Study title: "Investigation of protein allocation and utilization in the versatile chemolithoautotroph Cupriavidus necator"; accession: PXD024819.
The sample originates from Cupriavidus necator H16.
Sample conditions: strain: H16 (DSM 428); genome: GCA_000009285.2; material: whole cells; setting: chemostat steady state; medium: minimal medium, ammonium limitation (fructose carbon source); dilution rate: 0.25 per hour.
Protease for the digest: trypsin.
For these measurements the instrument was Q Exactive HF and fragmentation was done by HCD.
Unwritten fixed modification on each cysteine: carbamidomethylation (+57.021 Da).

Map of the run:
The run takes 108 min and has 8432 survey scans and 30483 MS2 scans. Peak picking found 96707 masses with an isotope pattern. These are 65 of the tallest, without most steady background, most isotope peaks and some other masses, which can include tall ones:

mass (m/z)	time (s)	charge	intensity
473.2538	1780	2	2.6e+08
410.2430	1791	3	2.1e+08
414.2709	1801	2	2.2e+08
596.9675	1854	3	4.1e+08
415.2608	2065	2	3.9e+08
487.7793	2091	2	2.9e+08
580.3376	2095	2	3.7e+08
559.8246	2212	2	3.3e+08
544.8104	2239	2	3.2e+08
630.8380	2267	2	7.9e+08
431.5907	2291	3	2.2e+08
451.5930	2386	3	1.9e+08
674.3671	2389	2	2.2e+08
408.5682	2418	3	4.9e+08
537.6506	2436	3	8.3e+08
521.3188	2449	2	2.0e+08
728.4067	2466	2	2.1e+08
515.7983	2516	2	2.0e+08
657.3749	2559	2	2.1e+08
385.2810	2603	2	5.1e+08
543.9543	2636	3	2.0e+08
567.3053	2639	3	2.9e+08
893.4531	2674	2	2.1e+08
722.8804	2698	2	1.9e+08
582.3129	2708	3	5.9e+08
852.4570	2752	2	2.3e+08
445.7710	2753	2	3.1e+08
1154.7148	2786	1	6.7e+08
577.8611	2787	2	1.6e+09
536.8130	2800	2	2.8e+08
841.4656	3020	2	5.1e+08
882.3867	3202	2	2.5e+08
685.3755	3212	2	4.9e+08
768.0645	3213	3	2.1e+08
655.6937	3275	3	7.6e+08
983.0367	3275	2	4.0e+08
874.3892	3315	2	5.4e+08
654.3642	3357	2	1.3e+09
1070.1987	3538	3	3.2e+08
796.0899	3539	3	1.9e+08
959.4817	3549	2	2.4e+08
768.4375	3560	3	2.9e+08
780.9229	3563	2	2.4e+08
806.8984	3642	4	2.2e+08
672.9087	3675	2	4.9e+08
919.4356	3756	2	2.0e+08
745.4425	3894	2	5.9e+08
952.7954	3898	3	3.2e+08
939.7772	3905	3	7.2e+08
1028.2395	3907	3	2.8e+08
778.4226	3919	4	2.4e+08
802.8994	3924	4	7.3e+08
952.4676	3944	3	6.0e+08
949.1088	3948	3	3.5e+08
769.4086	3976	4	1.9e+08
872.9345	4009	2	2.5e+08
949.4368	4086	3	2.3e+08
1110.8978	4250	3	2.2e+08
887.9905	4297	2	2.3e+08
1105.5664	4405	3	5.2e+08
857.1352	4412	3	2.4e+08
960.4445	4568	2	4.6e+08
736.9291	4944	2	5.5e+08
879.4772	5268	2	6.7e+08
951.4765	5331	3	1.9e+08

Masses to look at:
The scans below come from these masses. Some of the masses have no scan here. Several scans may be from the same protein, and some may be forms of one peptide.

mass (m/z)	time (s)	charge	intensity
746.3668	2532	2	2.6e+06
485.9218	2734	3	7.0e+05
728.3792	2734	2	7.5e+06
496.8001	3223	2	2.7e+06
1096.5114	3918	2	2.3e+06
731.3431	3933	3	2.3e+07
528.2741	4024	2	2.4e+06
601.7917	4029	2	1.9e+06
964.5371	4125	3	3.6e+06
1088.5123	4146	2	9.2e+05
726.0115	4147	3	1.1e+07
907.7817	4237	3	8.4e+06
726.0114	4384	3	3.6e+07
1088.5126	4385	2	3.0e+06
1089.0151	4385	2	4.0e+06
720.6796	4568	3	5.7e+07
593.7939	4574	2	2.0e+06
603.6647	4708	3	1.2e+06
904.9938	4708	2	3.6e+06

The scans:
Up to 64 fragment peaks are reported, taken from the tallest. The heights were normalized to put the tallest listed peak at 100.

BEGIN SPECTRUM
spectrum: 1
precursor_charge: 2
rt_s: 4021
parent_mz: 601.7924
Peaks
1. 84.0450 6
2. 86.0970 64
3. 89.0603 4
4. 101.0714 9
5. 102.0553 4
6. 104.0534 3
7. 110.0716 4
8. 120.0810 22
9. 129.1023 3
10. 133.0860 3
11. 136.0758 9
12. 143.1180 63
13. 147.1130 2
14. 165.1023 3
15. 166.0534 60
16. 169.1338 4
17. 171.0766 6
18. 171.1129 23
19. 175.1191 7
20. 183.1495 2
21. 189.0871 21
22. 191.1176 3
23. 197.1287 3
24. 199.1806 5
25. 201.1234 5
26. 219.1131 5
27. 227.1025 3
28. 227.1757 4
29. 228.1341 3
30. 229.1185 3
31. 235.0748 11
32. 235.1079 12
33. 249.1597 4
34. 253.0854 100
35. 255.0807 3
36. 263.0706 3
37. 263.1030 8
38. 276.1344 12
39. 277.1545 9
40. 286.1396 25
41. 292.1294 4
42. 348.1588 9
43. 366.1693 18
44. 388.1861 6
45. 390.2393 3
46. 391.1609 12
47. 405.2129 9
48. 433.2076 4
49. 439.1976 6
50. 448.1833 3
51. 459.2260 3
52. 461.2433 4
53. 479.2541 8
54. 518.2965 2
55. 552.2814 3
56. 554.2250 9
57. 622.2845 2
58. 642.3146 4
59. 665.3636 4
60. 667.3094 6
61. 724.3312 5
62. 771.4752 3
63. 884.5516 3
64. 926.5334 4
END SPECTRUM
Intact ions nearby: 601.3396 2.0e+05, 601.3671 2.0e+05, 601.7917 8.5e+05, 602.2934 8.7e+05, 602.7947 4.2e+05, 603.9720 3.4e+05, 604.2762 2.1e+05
Peptide: GIDFQYLLSM[Oxidation]
Assignment confidence: near certain
Protein: Phosphoribulokinase, plasmid (cfxP, P19924)
Explained peaks:
y2 253.0854
immonium L/I 86.0970
a2 143.1180
y1 166.0534
b3 286.1396
b2 171.1129
immonium F 120.0810
y2-CH4SO 189.0871
y3 366.1693
internal DF-CO 235.1079
internal DFQ 391.1609
internal FQ 276.1344
y2-H2O 235.0748
immonium Y 136.0758
immonium Q 101.0714
y3-H2O 348.1588
internal YL 277.1545
a4 405.2129
internal DFQY 554.2250
internal DF 263.1030
y4 479.2541
immonium Q-NH3 84.0450
internal FQY 439.1976
internal LS 201.1234
b6 724.3312
internal LL-CO 199.1806
internal YL-CO 249.1597
internal QY 292.1294
y5 642.3146
y1-CH4SO 102.0553
b4 433.2076
y4-H2O 461.2433
internal LL 227.1757
internal ID 229.1185
internal FQYL 552.2814
internal YLL 390.2393
immonium M 104.0534
internal QYLL 518.2965

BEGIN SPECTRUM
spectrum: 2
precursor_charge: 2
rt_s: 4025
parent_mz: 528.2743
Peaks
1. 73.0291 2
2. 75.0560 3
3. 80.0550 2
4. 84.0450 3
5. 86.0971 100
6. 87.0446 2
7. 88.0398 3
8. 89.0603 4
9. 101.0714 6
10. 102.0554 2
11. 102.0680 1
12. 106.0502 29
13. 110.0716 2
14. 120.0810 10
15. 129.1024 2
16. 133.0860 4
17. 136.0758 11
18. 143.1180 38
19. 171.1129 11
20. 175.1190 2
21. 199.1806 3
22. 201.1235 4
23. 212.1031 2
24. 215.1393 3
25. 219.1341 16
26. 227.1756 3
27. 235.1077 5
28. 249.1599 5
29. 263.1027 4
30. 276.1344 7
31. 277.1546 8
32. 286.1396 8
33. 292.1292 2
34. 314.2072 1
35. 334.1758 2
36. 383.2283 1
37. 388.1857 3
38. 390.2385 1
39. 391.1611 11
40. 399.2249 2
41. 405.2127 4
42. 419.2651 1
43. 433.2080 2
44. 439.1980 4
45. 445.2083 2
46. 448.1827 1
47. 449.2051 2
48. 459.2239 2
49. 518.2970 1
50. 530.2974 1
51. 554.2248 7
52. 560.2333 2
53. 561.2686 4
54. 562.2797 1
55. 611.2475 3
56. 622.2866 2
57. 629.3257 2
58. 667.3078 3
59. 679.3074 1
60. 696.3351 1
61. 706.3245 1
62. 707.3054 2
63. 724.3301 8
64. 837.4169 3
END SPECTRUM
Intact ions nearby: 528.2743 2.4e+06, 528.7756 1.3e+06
Compared with scan 1, this peptide measures about 147.04 Da lighter. Recurring here: that scan's b2, b3, b4 and b6. Shifted by that mass: that scan's y2 to 106.0502 (y1 here), y3 to 219.1341 (y2 here).
Peptide: GIDFQYLLS
Assignment confidence: near certain
Protein: Phosphoribulokinase, plasmid (cfxP, P19924)
Explained peaks:
immonium L/I 86.0971
a2 143.1180
y1 106.0502
y2 219.1341
b2 171.1129
immonium Y 136.0758
internal DFQ 391.1611
immonium F 120.0810
b6 724.3301
internal YL 277.1546
b3 286.1396
internal DFQY 554.2248
internal FQ 276.1344
immonium Q 101.0714
internal YL-CO 249.1599
internal DF-CO 235.1077
internal FQY 439.1980
a4 405.2127
internal DF 263.1027
y2-H2O 201.1235
b5 561.2686
internal LL-CO 199.1806
internal LL 227.1756
y1-H2O 88.0398
immonium Q-NH3 84.0450
b7 837.4169
b4 433.2080
internal QY 292.1292
b6-NH3 707.3054
a6 696.3351
b6-H2O 706.3245
internal QYLL 518.2970
internal YLL 390.2385
y3-H2O 314.2072

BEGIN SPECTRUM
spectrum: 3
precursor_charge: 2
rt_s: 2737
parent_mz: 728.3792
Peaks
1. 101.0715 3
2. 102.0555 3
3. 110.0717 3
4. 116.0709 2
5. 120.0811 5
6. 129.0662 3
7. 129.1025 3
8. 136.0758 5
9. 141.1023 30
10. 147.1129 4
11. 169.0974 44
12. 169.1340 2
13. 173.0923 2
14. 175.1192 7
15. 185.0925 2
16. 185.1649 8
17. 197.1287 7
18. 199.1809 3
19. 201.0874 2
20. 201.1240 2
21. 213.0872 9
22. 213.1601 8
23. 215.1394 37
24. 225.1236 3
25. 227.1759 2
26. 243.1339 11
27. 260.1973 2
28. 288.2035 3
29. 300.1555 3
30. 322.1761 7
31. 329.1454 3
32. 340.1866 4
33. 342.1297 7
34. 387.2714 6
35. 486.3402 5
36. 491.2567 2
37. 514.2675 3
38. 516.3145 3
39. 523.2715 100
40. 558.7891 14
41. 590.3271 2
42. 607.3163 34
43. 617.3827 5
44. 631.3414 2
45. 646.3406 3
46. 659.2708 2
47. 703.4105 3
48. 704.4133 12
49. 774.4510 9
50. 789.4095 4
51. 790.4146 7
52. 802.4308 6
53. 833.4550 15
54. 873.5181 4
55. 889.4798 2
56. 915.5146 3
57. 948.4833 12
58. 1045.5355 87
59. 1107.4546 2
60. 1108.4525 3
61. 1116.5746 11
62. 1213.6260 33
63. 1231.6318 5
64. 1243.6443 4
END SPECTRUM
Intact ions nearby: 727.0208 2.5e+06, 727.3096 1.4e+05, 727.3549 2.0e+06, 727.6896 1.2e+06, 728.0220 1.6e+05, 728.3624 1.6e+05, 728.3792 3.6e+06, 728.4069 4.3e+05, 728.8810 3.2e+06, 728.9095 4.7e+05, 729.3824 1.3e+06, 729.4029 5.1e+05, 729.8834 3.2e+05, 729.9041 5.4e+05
Peptide: EIPAPDESMVVIR
Assignment confidence: near certain
Protein: Phosphoribulokinase, plasmid (cfxP, P19924)
Explained peaks:
y9++ 523.2715
y9 1045.5355
internal PA 169.0974
a2 215.1394
y11++ 607.3163
y11 1213.6260
internal PA-CO 141.1023
y7 833.4550
y10++ 558.7891
y8 948.4833
y6 704.4133
y10 1116.5746
b2 243.1339
internal PD 213.0872
internal VI-CO 185.1649
internal VI 213.1601
internal PDE 342.1297
b3-H2O 322.1761
y1 175.1192
y3 387.2714
y4 486.3402
y5 617.3827
b3 340.1866
y9-H2O++ 514.2675
y2 288.2035
b2-H2O 225.1236
a1 102.0555
internal PD-CO 185.0925
internal PDESMV 659.2708

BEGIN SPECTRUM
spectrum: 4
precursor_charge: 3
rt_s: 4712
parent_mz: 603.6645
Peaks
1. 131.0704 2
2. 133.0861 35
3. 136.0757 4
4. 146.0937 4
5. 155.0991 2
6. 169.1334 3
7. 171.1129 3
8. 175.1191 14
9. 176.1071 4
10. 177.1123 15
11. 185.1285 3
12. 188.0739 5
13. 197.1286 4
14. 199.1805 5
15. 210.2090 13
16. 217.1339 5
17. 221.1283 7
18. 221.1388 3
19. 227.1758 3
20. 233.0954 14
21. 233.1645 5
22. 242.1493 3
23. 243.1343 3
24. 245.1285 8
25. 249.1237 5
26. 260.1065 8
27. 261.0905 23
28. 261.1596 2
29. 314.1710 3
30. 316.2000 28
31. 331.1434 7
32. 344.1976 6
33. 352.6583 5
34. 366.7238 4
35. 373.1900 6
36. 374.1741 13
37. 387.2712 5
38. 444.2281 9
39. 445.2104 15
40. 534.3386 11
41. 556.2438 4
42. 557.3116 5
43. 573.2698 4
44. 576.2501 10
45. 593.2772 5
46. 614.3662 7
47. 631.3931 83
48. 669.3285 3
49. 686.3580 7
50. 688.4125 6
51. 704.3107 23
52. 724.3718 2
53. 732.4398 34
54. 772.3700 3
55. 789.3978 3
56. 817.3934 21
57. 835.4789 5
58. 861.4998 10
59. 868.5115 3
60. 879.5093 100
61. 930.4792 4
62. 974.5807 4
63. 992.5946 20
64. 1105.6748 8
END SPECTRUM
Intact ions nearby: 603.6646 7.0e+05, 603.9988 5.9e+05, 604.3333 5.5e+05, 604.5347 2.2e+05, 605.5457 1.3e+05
Peptide: MELAMQLIFTPFVLR
Assignment confidence: near certain
Protein: Phosphoribulokinase, plasmid (cfxP, P19924)
Explained peaks:
y7 879.5093
y5 631.3931
y6 732.4398
y5++ 316.2000
b6 704.3107
b2 261.0905
b7 817.3934
y8 992.5946
b4 445.2104
y1 175.1191
a2 233.0954
b3 374.1741
y4 534.3386
b5 576.2501
y7-H2O 861.4998
internal LAMQ 444.2281
internal MQ 260.1065
y9 1105.6748
internal PF 245.1285
internal AMQ 331.1434
internal FT-CO 221.1283
y5-NH3 614.3662
internal PFV 344.1976
internal MQL 373.1900
internal LI-CO 199.1805
internal IF-CO 233.1645
y3 387.2712
internal FT 249.1237
internal PF-CO 217.1339
b8 930.4792
y8-H2O 974.5807
y6++ 366.7238
internal QL 242.1493
internal ELA 314.1710
internal LA 185.1285
internal LI 227.1758
internal EL 243.1343
a7 789.3978
internal IF 261.1596

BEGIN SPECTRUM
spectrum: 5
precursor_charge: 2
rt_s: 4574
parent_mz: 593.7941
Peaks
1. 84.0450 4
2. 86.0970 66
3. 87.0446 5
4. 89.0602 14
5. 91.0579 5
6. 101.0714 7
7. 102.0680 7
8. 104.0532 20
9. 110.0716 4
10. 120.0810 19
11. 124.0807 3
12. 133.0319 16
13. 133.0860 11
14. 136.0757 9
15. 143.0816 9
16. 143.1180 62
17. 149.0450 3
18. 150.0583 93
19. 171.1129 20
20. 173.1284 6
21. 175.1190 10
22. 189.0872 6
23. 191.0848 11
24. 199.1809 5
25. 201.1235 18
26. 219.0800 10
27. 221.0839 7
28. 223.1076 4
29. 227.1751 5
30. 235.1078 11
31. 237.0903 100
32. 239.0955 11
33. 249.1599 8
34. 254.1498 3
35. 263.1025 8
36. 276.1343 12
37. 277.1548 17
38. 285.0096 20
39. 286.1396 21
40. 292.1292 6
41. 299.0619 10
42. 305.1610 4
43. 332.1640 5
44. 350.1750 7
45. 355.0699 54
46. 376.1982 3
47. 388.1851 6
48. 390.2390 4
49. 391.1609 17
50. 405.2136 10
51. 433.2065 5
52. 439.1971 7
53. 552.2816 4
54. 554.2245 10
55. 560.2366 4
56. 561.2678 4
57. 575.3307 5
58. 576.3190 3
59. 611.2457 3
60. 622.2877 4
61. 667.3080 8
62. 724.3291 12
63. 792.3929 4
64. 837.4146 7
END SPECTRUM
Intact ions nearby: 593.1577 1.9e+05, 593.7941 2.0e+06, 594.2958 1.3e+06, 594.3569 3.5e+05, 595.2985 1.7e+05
Relative to scan 1, the neutral mass is about 16.00 Da lighter. Shared peaks include scan 1's b2, b3, b4 and b6. Shifted by that mass: that scan's y1 to 150.0583, y2 to 237.0903, y3 to 350.1750.
Peptide: GIDFQYLLSM
Assignment confidence: near certain
Protein: Phosphoribulokinase, plasmid (cfxP, P19924)
Explained peaks:
y2 237.0903
y1 150.0583
immonium L/I 86.0970
a2 143.1180
b3 286.1396
b2 171.1129
immonium M 104.0532
immonium F 120.0810
internal LS 201.1235
internal DFQ 391.1609
internal YL 277.1548
b6 724.3291
internal FQ 276.1343
internal DF-CO 235.1078
a4 405.2136
y2-H2O 219.0800
internal DFQY 554.2245
immonium Y 136.0757
internal DF 263.1025
internal YL-CO 249.1599
immonium Q 101.0714
b7 837.4146
internal FQY 439.1971
y3 350.1750
internal QY 292.1292
internal LS-CO 173.1284
internal LL 227.1751
b4 433.2065
internal LL-CO 199.1809
y3-H2O 332.1640
internal YLL 390.2390
immonium Q-NH3 84.0450
b5 561.2678
internal FQYL 552.2816

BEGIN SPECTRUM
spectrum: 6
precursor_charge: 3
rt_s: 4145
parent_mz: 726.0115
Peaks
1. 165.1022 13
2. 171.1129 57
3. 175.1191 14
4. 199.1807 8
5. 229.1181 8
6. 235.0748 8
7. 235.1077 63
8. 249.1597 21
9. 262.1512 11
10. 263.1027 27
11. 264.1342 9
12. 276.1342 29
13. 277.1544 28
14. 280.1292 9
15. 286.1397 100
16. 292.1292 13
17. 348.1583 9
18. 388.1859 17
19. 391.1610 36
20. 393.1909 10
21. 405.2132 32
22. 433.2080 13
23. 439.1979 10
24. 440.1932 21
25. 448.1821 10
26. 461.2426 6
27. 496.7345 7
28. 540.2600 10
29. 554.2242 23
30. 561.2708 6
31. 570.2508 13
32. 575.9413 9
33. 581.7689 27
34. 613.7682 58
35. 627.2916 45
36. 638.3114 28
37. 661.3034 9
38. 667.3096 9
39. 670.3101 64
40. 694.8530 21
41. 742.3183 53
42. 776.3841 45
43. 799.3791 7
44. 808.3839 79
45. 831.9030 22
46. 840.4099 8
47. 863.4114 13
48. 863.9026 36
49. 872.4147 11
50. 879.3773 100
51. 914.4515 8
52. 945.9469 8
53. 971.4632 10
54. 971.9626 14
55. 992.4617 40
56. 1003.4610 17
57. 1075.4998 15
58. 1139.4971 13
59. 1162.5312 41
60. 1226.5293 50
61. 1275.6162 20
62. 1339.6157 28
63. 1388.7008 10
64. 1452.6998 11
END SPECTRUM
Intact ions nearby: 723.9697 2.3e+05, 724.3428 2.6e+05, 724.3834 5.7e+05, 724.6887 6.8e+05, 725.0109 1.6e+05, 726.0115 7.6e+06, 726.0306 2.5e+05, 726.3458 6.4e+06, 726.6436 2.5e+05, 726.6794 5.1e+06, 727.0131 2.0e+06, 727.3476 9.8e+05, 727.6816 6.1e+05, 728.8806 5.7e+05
Compared with scan 1, the neutral mass is about 973.44 Da heavier. Recurring here: scan 1's b2, b3 and b4. Moved by the same mass: that scan's y1 to 1139.4971 (y9 here), y2 to 1226.5293 (y10 here), y3 to 1339.6157 (y11 here), y4 to 1452.6998 (y12 here).
Peptide: GIDFQYLLSM[Oxidation]IHDSFMSR
Assignment confidence: near certain
Protein: Phosphoribulokinase, plasmid (cfxP, P19924)
Explained peaks:
y7 879.3773
b3 286.1397
y13++ 808.3839
y11++ 670.3101
internal SF 235.1077
y10++ 613.7682
b2 171.1129
y6 742.3183
y10 1226.5293
y13-CH4SO++ 776.3841
y5 627.2916
y10-CH4SO 1162.5312
y8 992.4617
y14-NH3++ 863.9026
internal DFQ 391.1610
a4 405.2132
internal FQ 276.1342
internal YL 277.1544
y11-CH4SO++ 638.3114
y11 1339.6157
internal DF 263.1027
y10-CH4SO++ 581.7689
internal DFQY 554.2242
y7++ 440.1932
internal YL-CO 249.1597
y11-CH4SO 1275.6162
y16++ 1003.4610
y9-CH4SO 1075.4998
y16-CH4SO++ iso1 971.9626
y1 175.1191
internal QY 292.1292
b4 433.2080
y9 1139.4971
y9++ 570.2508
y14-H2O++ 863.4114
y2 262.1512
y14++ 872.4147
y12 1452.6998
internal FQY 439.1979
y4 540.2600
y12-CH4SO 1388.7008
y3 393.1909
y16-CH4SO++ 971.4632
internal QY-CO 264.1342
internal LSM[Oxidation] 348.1583
y11-H2O++ 661.3034
internal SM[Oxidation] 235.0748
internal ID 229.1181
y15++ 945.9469
y14-CH4SO++ 840.4099
y8++ 496.7345
y13-H2O++ 799.3791
internal LLSM[Oxidation] 461.2426
b5 561.2708

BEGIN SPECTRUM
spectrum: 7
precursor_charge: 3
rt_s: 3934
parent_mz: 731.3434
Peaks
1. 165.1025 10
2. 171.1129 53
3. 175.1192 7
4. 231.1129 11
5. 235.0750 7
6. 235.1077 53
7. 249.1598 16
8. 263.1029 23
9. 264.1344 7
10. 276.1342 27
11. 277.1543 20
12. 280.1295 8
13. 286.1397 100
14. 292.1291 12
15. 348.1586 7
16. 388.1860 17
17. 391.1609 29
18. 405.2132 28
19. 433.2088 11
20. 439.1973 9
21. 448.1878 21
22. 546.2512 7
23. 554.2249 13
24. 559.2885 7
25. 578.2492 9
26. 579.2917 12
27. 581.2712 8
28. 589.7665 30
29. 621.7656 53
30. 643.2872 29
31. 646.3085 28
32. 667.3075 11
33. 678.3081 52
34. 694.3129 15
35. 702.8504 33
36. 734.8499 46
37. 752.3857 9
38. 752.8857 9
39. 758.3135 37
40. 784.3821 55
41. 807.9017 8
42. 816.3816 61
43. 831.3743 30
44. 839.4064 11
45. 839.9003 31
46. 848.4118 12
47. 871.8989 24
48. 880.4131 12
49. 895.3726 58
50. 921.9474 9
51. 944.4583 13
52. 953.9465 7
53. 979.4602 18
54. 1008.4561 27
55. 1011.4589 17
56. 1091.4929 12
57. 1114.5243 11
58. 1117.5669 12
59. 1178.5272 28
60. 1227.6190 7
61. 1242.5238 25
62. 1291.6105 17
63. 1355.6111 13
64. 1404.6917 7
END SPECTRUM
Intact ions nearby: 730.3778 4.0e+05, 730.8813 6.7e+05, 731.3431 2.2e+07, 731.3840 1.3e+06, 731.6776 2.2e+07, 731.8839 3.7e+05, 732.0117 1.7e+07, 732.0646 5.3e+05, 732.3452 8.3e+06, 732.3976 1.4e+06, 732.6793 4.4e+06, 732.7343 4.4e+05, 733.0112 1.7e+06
Against scan 6, this peptide measures about 16.00 Da heavier. The peaks in common include that scan's b2, b3, b4 and y1. Moved by the same mass, divided by the ion's charge: that scan's y5 to 643.2872, y6 to 758.3135, y7 to 895.3726, y7++ to 448.1878, y8 to 1008.4561.
Peptide: GIDFQYLLSM[Oxidation]IHDSFM[Oxidation]SR
Assignment confidence: near certain
Protein: Phosphoribulokinase, plasmid (cfxP, P19924)
Explained peaks:
b3 286.1397
y13++ 816.3816
y7 895.3726
y13-CH4SO++ 784.3821
internal SF 235.1077
y10++ 621.7656
b2 171.1129
y11++ 678.3081
y12++ 734.8499
y6 758.3135
y12-CH4SO++ 702.8504
y10-CH4SO++ 589.7665
y7-CH4SO 831.3743
y5 643.2872
internal DFQ 391.1609
a4 405.2132
y11-CH4SO++ 646.3085
y10-CH4SO 1178.5272
internal FQ 276.1342
y8 1008.4561
y10 1242.5238
y14-NH3++ 871.8989
internal DF 263.1029
y7++ 448.1878
internal YL 277.1543
y16-CH4SO++ 979.4602
y11-CH4SO 1291.6105
y16++ 1011.4589
internal YL-CO 249.1598
y6-CH4SO 694.3129
y11 1355.6111
internal DFQY 554.2249
y8-CH4SO 944.4583
internal QY 292.1291
y14++ 880.4131
y9-CH4SO 1091.4929
y14-CH4SO++ 848.4118
y5-CH4SO 579.2917
b4 433.2088
y9++ 578.2492
internal FQY 439.1973
y15-CH4SO++ 921.9474
y15++ 953.9465
y12-CH4SO 1404.6917
y1 175.1192
internal QY-CO 264.1344
y9-CH4SO++ 546.2512
internal LSM[Oxidation] 348.1586
internal SM[Oxidation] 235.0750

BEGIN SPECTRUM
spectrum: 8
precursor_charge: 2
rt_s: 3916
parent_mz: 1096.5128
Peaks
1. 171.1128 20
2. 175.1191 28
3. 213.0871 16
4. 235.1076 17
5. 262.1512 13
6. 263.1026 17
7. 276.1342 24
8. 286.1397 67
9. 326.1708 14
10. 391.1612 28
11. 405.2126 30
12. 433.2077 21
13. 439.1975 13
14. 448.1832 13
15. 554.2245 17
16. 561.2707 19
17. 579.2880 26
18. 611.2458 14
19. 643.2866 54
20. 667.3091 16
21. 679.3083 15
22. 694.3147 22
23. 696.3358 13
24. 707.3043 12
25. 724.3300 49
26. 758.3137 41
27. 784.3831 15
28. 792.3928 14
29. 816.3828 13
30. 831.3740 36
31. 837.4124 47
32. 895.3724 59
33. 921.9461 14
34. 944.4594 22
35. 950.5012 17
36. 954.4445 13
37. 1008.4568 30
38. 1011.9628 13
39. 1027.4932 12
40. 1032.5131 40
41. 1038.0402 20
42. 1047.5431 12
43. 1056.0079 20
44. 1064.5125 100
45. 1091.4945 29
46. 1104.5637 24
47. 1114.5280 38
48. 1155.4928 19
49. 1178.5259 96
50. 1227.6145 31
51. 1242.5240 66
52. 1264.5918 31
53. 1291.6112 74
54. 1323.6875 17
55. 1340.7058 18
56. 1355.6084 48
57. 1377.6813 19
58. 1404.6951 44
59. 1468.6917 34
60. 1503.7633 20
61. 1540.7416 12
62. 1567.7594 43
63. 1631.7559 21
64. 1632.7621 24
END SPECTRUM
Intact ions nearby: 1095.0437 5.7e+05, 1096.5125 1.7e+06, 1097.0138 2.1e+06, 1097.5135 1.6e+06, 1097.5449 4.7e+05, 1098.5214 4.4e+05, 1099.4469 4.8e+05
Same neutral mass as scan 7, at another charge and at about the same time. Shared peaks include that scan's y1, y5, y6, y7, y8, y10, y11 and y13++.
Peptide: GIDFQYLLSM[Oxidation]IHDSFM[Oxidation]SR
Assignment confidence: near certain
Protein: Phosphoribulokinase, plasmid (cfxP, P19924)
Explained peaks:
prec-CH4SO++ 1064.5125
y10-CH4SO 1178.5259
y11-CH4SO 1291.6112
b3 286.1397
y10 1242.5240
y7 895.3724
y5 643.2866
b6 724.3300
y11 1355.6084
b7 837.4124
y12-CH4SO 1404.6951
y13-CH4SO 1567.7594
y6 758.3137
y7-CH4SO 831.3740
y12 1468.6917
a4 405.2126
y8 1008.4568
y9-CH4SO 1091.4945
internal DFQ 391.1612
y1 175.1191
y5-CH4SO 579.2880
y13 iso1 1632.7621
y6-CH4SO 694.3147
y8-CH4SO 944.4594
b4 433.2077
y13 1631.7559
b2 171.1128
b5 561.2707
y9 1155.4928
internal DFQY 554.2245
b8 950.5012
y13-CH4SO++ 784.3831
internal FQY 439.1975
y13++ 816.3828
y2 262.1512
a6 696.3358
b6-NH3 707.3043

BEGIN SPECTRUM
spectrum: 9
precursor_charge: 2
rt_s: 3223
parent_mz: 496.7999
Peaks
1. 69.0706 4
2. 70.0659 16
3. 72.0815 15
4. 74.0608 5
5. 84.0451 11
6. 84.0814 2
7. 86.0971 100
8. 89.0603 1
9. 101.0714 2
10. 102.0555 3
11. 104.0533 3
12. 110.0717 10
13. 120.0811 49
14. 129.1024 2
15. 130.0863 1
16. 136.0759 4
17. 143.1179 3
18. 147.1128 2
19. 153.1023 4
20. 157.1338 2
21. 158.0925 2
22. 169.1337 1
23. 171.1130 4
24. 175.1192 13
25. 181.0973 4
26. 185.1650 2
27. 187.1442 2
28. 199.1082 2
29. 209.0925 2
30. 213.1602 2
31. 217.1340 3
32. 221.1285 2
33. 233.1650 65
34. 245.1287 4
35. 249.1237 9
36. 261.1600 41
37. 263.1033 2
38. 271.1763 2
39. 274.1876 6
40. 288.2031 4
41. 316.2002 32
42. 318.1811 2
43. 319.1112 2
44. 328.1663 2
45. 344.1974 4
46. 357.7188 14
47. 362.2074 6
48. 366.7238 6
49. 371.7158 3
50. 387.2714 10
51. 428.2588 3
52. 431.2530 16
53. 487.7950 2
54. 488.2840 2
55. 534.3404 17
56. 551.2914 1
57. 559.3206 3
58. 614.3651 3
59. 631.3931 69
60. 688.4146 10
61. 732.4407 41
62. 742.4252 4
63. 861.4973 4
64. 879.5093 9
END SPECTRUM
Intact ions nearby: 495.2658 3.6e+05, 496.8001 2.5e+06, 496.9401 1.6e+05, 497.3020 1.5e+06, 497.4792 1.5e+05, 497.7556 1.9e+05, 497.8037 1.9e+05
Against scan 4, the neutral mass is about 816.39 Da lighter. Shared peaks include that scan's y1, y3, y4, y5, y5++, y6, y6++ and y7.
Peptide: IFTPFVLR
Assignment confidence: near certain
Protein: Phosphoribulokinase, plasmid (cfxP, P19924)
Explained peaks:
immonium L/I 86.0971
y5 631.3931
a2 233.1650
immonium F 120.0811
b2 261.1600
y6 732.4407
y5++ 316.2002
y4 534.3404
immonium P 70.0659
y7-H2O++ 431.2530
immonium V 72.0815
y6-H2O++ 357.7188
y1 175.1192
y3 387.2714
y7 879.5093
internal FT 249.1237
b3 362.2074
y6++ 366.7238
immonium T 74.0608
y2 288.2031
y7-H2O 861.4973
b3-H2O 344.1974
internal PF 245.1287
internal TP-H2O 181.0973
internal TP-CO 171.1130
internal PF-CO 217.1340
y5-NH3 614.3651
internal VL-CO 185.1650
prec-H2O++ 487.7950
internal TP 199.1082
internal FT-CO 221.1285
internal VL 213.1602
prec-NH3++ 488.2840
y2-NH3 271.1763
y1-NH3 158.0925

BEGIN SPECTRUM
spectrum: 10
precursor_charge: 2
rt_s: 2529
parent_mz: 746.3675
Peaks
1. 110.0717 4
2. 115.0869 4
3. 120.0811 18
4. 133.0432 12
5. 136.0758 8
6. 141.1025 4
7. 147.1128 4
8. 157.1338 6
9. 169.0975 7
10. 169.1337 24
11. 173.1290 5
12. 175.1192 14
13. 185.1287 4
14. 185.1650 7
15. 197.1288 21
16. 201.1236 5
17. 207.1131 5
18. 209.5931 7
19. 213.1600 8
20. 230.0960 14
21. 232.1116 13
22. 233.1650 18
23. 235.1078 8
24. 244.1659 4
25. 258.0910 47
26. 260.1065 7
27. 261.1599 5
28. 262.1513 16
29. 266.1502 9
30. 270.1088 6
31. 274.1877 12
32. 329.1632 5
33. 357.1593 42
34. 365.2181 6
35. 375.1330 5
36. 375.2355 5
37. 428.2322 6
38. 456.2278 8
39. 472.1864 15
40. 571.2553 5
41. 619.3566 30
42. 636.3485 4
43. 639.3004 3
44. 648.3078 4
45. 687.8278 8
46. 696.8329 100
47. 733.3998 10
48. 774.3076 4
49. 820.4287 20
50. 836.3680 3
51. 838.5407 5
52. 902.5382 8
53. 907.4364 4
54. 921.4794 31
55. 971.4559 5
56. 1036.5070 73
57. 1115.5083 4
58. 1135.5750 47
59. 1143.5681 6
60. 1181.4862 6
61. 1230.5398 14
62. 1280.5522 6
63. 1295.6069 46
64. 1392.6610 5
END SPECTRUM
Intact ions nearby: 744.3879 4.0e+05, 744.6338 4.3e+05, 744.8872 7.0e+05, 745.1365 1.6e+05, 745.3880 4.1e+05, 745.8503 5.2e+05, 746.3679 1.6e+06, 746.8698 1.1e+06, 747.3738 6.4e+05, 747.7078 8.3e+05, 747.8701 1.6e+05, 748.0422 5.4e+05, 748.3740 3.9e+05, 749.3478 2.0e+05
Peptide: VPCVDTSNPFISR
Assignment confidence: near certain
Protein: Phosphoribulokinase, plasmid (cfxP, P19924)
Explained peaks:
y12++ 696.8329
y9 1036.5070
y10 1135.5750
internal PC 258.0910
y11 1295.6069
b3 357.1593
y8 921.4794
y5 619.3566
a2 169.1337
b2 197.1288
y7 820.4287
internal FI-CO 233.1650
immonium F 120.0811
y2 262.1513
internal PCVD 472.1864
internal PC-CO 230.0960
y1 175.1192
internal CV-CO 232.1116
immonium C(cam) 133.0432
y6 733.3998
b4 456.2278
y12-H2O++ 687.8278
internal CV 260.1065
a4 428.2322
a3 329.1632
internal CVD 375.1330
y12 1392.6610
b5 571.2553
y3 375.2355
internal IS 201.1236
internal IS-CO 173.1290
internal FI 261.1599
y11++ 648.3078
y11-H2O++ 639.3004

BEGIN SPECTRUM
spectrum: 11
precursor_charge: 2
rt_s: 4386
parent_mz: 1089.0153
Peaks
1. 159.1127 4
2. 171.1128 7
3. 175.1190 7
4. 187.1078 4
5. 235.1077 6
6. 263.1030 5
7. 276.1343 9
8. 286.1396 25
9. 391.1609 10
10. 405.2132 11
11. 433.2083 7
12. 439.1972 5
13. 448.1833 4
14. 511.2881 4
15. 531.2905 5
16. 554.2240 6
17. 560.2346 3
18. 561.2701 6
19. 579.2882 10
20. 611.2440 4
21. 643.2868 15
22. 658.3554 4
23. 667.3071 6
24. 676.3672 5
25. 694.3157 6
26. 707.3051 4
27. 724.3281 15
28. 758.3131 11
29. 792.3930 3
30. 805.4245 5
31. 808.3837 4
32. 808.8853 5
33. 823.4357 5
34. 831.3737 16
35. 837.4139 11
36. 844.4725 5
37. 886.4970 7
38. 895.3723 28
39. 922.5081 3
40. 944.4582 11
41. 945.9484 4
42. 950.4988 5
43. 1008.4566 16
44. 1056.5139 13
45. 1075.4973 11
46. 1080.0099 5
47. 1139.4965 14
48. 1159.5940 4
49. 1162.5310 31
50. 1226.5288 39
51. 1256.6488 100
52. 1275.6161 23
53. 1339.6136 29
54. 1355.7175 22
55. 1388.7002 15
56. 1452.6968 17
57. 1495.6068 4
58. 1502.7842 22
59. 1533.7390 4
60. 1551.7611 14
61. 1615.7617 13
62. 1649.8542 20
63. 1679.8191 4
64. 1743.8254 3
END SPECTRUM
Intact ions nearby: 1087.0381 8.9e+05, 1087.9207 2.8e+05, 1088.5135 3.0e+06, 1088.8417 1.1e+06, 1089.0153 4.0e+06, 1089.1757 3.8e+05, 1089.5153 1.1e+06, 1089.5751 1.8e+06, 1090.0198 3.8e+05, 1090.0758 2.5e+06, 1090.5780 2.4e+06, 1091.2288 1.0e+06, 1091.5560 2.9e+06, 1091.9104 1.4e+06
Peptide: GIDFQYLLSMIHDSFM[Oxidation]SR at M+1
Assignment confidence: near certain
Protein: Phosphoribulokinase, plasmid (cfxP, P19924)
Explained peaks:
y10 1226.5288
y10-CH4SO 1162.5310
y11 1339.6136
y7 895.3723
b3 286.1396
y11-CH4SO 1275.6161
y12 1452.6968
y7-CH4SO 831.3737
y8 1008.4566
b6 724.3281
y12-CH4SO 1388.7002
y5 643.2868
y13-CH4SO 1551.7611
y9 1139.4965
y13 1615.7617
prec-CH4SO++ 1056.5139
y6 758.3131
b7 837.4139
y8-CH4SO 944.4582
a4 405.2132
y9-CH4SO 1075.4973
y5-CH4SO 579.2882
internal DFQ 391.1609
y1 175.1190
b2 171.1128
b4 433.2083
internal DFQY 554.2240
b5 561.2701
y6-CH4SO 694.3157
b8 950.4988
internal FQY 439.1972
prec-NH3++ 1080.0099
y13++ iso1 808.8853
b6-NH3 707.3051
y13++ 808.3837
y15++ 945.9484
b13 1533.7390
y14-CH4SO 1679.8191
y14 1743.8254
a8 922.5081

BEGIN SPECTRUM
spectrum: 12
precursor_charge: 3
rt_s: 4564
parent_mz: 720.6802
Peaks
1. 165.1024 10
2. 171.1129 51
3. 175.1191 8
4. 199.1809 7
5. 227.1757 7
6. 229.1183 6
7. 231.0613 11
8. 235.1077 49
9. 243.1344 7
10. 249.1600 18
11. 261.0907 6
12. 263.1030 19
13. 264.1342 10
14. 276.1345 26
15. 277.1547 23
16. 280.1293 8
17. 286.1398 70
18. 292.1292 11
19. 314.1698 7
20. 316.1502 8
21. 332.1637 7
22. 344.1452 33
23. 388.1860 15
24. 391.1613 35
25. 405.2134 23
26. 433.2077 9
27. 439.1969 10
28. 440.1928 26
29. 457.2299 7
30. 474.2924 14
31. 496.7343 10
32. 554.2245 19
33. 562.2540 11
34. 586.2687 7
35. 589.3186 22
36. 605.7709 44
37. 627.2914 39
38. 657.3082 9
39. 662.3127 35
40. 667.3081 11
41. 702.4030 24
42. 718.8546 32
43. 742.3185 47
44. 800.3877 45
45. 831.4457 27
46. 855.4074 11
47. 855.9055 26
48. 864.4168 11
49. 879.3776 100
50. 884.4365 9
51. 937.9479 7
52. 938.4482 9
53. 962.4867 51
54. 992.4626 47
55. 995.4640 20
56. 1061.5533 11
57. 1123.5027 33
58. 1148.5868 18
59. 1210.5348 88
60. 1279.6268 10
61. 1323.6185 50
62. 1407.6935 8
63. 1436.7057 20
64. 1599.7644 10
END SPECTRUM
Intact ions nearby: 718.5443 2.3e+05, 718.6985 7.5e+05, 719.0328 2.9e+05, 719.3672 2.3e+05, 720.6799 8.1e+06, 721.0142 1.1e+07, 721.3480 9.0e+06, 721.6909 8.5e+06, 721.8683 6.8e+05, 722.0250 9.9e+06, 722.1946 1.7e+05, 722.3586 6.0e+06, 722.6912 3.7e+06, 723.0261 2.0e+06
Against scan 6, this peptide measures about 15.99 Da lighter. Recurring here: scan 6's b4, y1, y5, y6, y7, y7++, y8 and y8++. Shifted by that mass, divided by the ion's charge: scan 6's y9 to 1123.5027, y9++ to 562.2540, y10 to 1210.5348, y10++ to 605.7709, y11 to 1323.6185.
Peptide: GIDFQYLLSMIHDSFMSR
Assignment confidence: near certain
Protein: Phosphoribulokinase, plasmid (cfxP, P19924)
Explained peaks:
y7 879.3776
y10 1210.5348
b3 286.1398
b2 171.1129
y11 1323.6185
internal SF 235.1077
y8 992.4626
y6 742.3185
y13++ 800.3877
y10++ 605.7709
y5 627.2914
internal DFQ 391.1613
y11++ 662.3127
y9 1123.5027
y12++ 718.8546
internal FQ 276.1345
y7++ 440.1928
y14-NH3++ 855.9055
a4 405.2134
internal YL 277.1547
y12 1436.7057
y16++ 995.4640
internal DFQY 554.2245
internal DF 263.1030
internal YL-CO 249.1600
y14++ 864.4168
y14-H2O++ 855.4074
internal QY 292.1292
y9++ 562.2540
y13 1599.7644
y8++ 496.7343
internal FQY 439.1969
internal QY-CO 264.1342
y15++ iso1 938.4482
b4 433.2077
y1 175.1191
internal LL 227.1757
y15++ 937.9479
internal LL-CO 199.1809
internal LSM 332.1637
internal ID 229.1183

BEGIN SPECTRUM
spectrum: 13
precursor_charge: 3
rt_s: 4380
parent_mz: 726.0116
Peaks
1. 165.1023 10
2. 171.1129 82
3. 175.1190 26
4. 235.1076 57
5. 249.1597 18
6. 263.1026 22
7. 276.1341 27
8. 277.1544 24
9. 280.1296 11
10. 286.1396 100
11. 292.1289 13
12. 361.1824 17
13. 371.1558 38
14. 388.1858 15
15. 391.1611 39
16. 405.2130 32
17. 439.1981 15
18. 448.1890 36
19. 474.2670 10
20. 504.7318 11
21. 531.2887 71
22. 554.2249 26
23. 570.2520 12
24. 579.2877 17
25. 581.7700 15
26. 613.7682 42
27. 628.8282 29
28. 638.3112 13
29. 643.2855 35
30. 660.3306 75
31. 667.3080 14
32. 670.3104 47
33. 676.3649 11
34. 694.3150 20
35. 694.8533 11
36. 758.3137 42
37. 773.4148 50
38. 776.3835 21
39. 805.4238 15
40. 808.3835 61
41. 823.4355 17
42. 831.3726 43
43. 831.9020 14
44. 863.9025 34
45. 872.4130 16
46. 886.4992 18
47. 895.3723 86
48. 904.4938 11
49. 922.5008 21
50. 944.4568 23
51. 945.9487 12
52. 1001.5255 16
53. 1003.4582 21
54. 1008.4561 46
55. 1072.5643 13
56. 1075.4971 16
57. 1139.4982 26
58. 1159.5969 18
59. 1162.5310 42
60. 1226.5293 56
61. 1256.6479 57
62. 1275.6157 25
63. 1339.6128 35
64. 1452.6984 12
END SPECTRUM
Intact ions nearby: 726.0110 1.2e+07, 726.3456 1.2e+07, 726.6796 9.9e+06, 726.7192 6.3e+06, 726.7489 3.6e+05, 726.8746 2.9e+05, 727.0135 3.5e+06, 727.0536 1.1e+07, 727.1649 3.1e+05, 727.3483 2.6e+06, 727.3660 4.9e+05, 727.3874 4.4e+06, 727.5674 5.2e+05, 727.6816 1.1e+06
Same precursor as scan 6, but 4 min later. A modification may sit on another residue here, which would move the fragments between the two sites. Shared peaks include that scan's y10++, y11, y11++, y12, y13++, y14++, y15++ and y16++.
Peptide: GIDFQYLLSMIHDSFM[Oxidation]SR
Assignment confidence: near certain
Protein: Phosphoribulokinase, plasmid (cfxP, P19924)
Explained peaks:
b3 286.1396
y7 895.3723
b2 171.1129
y13++ 808.3835
internal SF 235.1076
y10 1226.5293
y11++ 670.3104
y8 1008.4561
y7-CH4SO 831.3726
y6 758.3137
y10-CH4SO 1162.5310
y10++ 613.7682
internal DFQ 391.1611
y7++ 448.1890
y11 1339.6128
y5 643.2855
y14-NH3++ 863.9025
internal QYL 405.2130
internal FQ 276.1341
internal DFQY 554.2249
y1 175.1190
y9 1139.4982
y11-CH4SO 1275.6157
internal YL 277.1544
y8-CH4SO 944.4568
internal DF 263.1026
y16++ 1003.4582
y13-CH4SO++ 776.3835
y6-CH4SO 694.3150
internal YL-CO 249.1597
y5-CH4SO 579.2877
y9-CH4SO 1075.4971
y14++ 872.4130
internal FQY 439.1981
y10-CH4SO++ 581.7700
y11-CH4SO++ 638.3112
internal QY 292.1289
y9++ 570.2520
y12 1452.6984
y15++ 945.9487
y8++ 504.7318
Looks chimeric with: AVTGSLFFVPSADLLEGLADR (3+), giving y3 361.1824, y4 474.2670, y5 531.2887, y6 660.3306, b7 676.3649, y7 773.4148, b8 823.4355, y8 886.4992, b9 922.5008, y9 1001.5255, y10 1072.5643, y11 1159.5969, y12 1256.6479

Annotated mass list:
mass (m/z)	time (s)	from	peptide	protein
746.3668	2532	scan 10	VPCVDTSNPFISR	cfxP
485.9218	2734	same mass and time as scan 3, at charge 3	EIPAPDESMVVIR	cfxP
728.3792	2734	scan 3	EIPAPDESMVVIR	cfxP
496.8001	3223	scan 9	IFTPFVLR	cfxP
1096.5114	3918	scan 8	GIDFQYLLSM[Oxidation]IHDSFM[Oxidation]SR	cfxP
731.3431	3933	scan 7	GIDFQYLLSM[Oxidation]IHDSFM[Oxidation]SR	cfxP
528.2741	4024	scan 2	GIDFQYLLS	cfxP
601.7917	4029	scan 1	GIDFQYLLSM[Oxidation]	cfxP
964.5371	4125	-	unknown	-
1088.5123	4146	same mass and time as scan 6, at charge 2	GIDFQYLLSM[Oxidation]IHDSFMSR	cfxP
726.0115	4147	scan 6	GIDFQYLLSM[Oxidation]IHDSFMSR	cfxP
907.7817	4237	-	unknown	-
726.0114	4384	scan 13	GIDFQYLLSMIHDSFM[Oxidation]SR	cfxP
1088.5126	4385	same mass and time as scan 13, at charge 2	GIDFQYLLSMIHDSFM[Oxidation]SR	cfxP
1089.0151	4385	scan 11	GIDFQYLLSMIHDSFM[Oxidation]SR at M+1	cfxP
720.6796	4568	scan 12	GIDFQYLLSMIHDSFMSR	cfxP
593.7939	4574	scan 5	GIDFQYLLSM	cfxP
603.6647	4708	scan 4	MELAMQLIFTPFVLR	cfxP
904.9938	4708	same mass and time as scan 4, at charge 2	MELAMQLIFTPFVLR	cfxP

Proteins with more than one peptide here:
- Scans 1, 2, 3, 4, 5, 6, 7, 8, 9, 10, 11, 12 and 13: 7 peptides of Phosphoribulokinase, plasmid (cfxP, P19924). These scans cover residues 209-234, 240-257 and 268-282 of its 292 residues.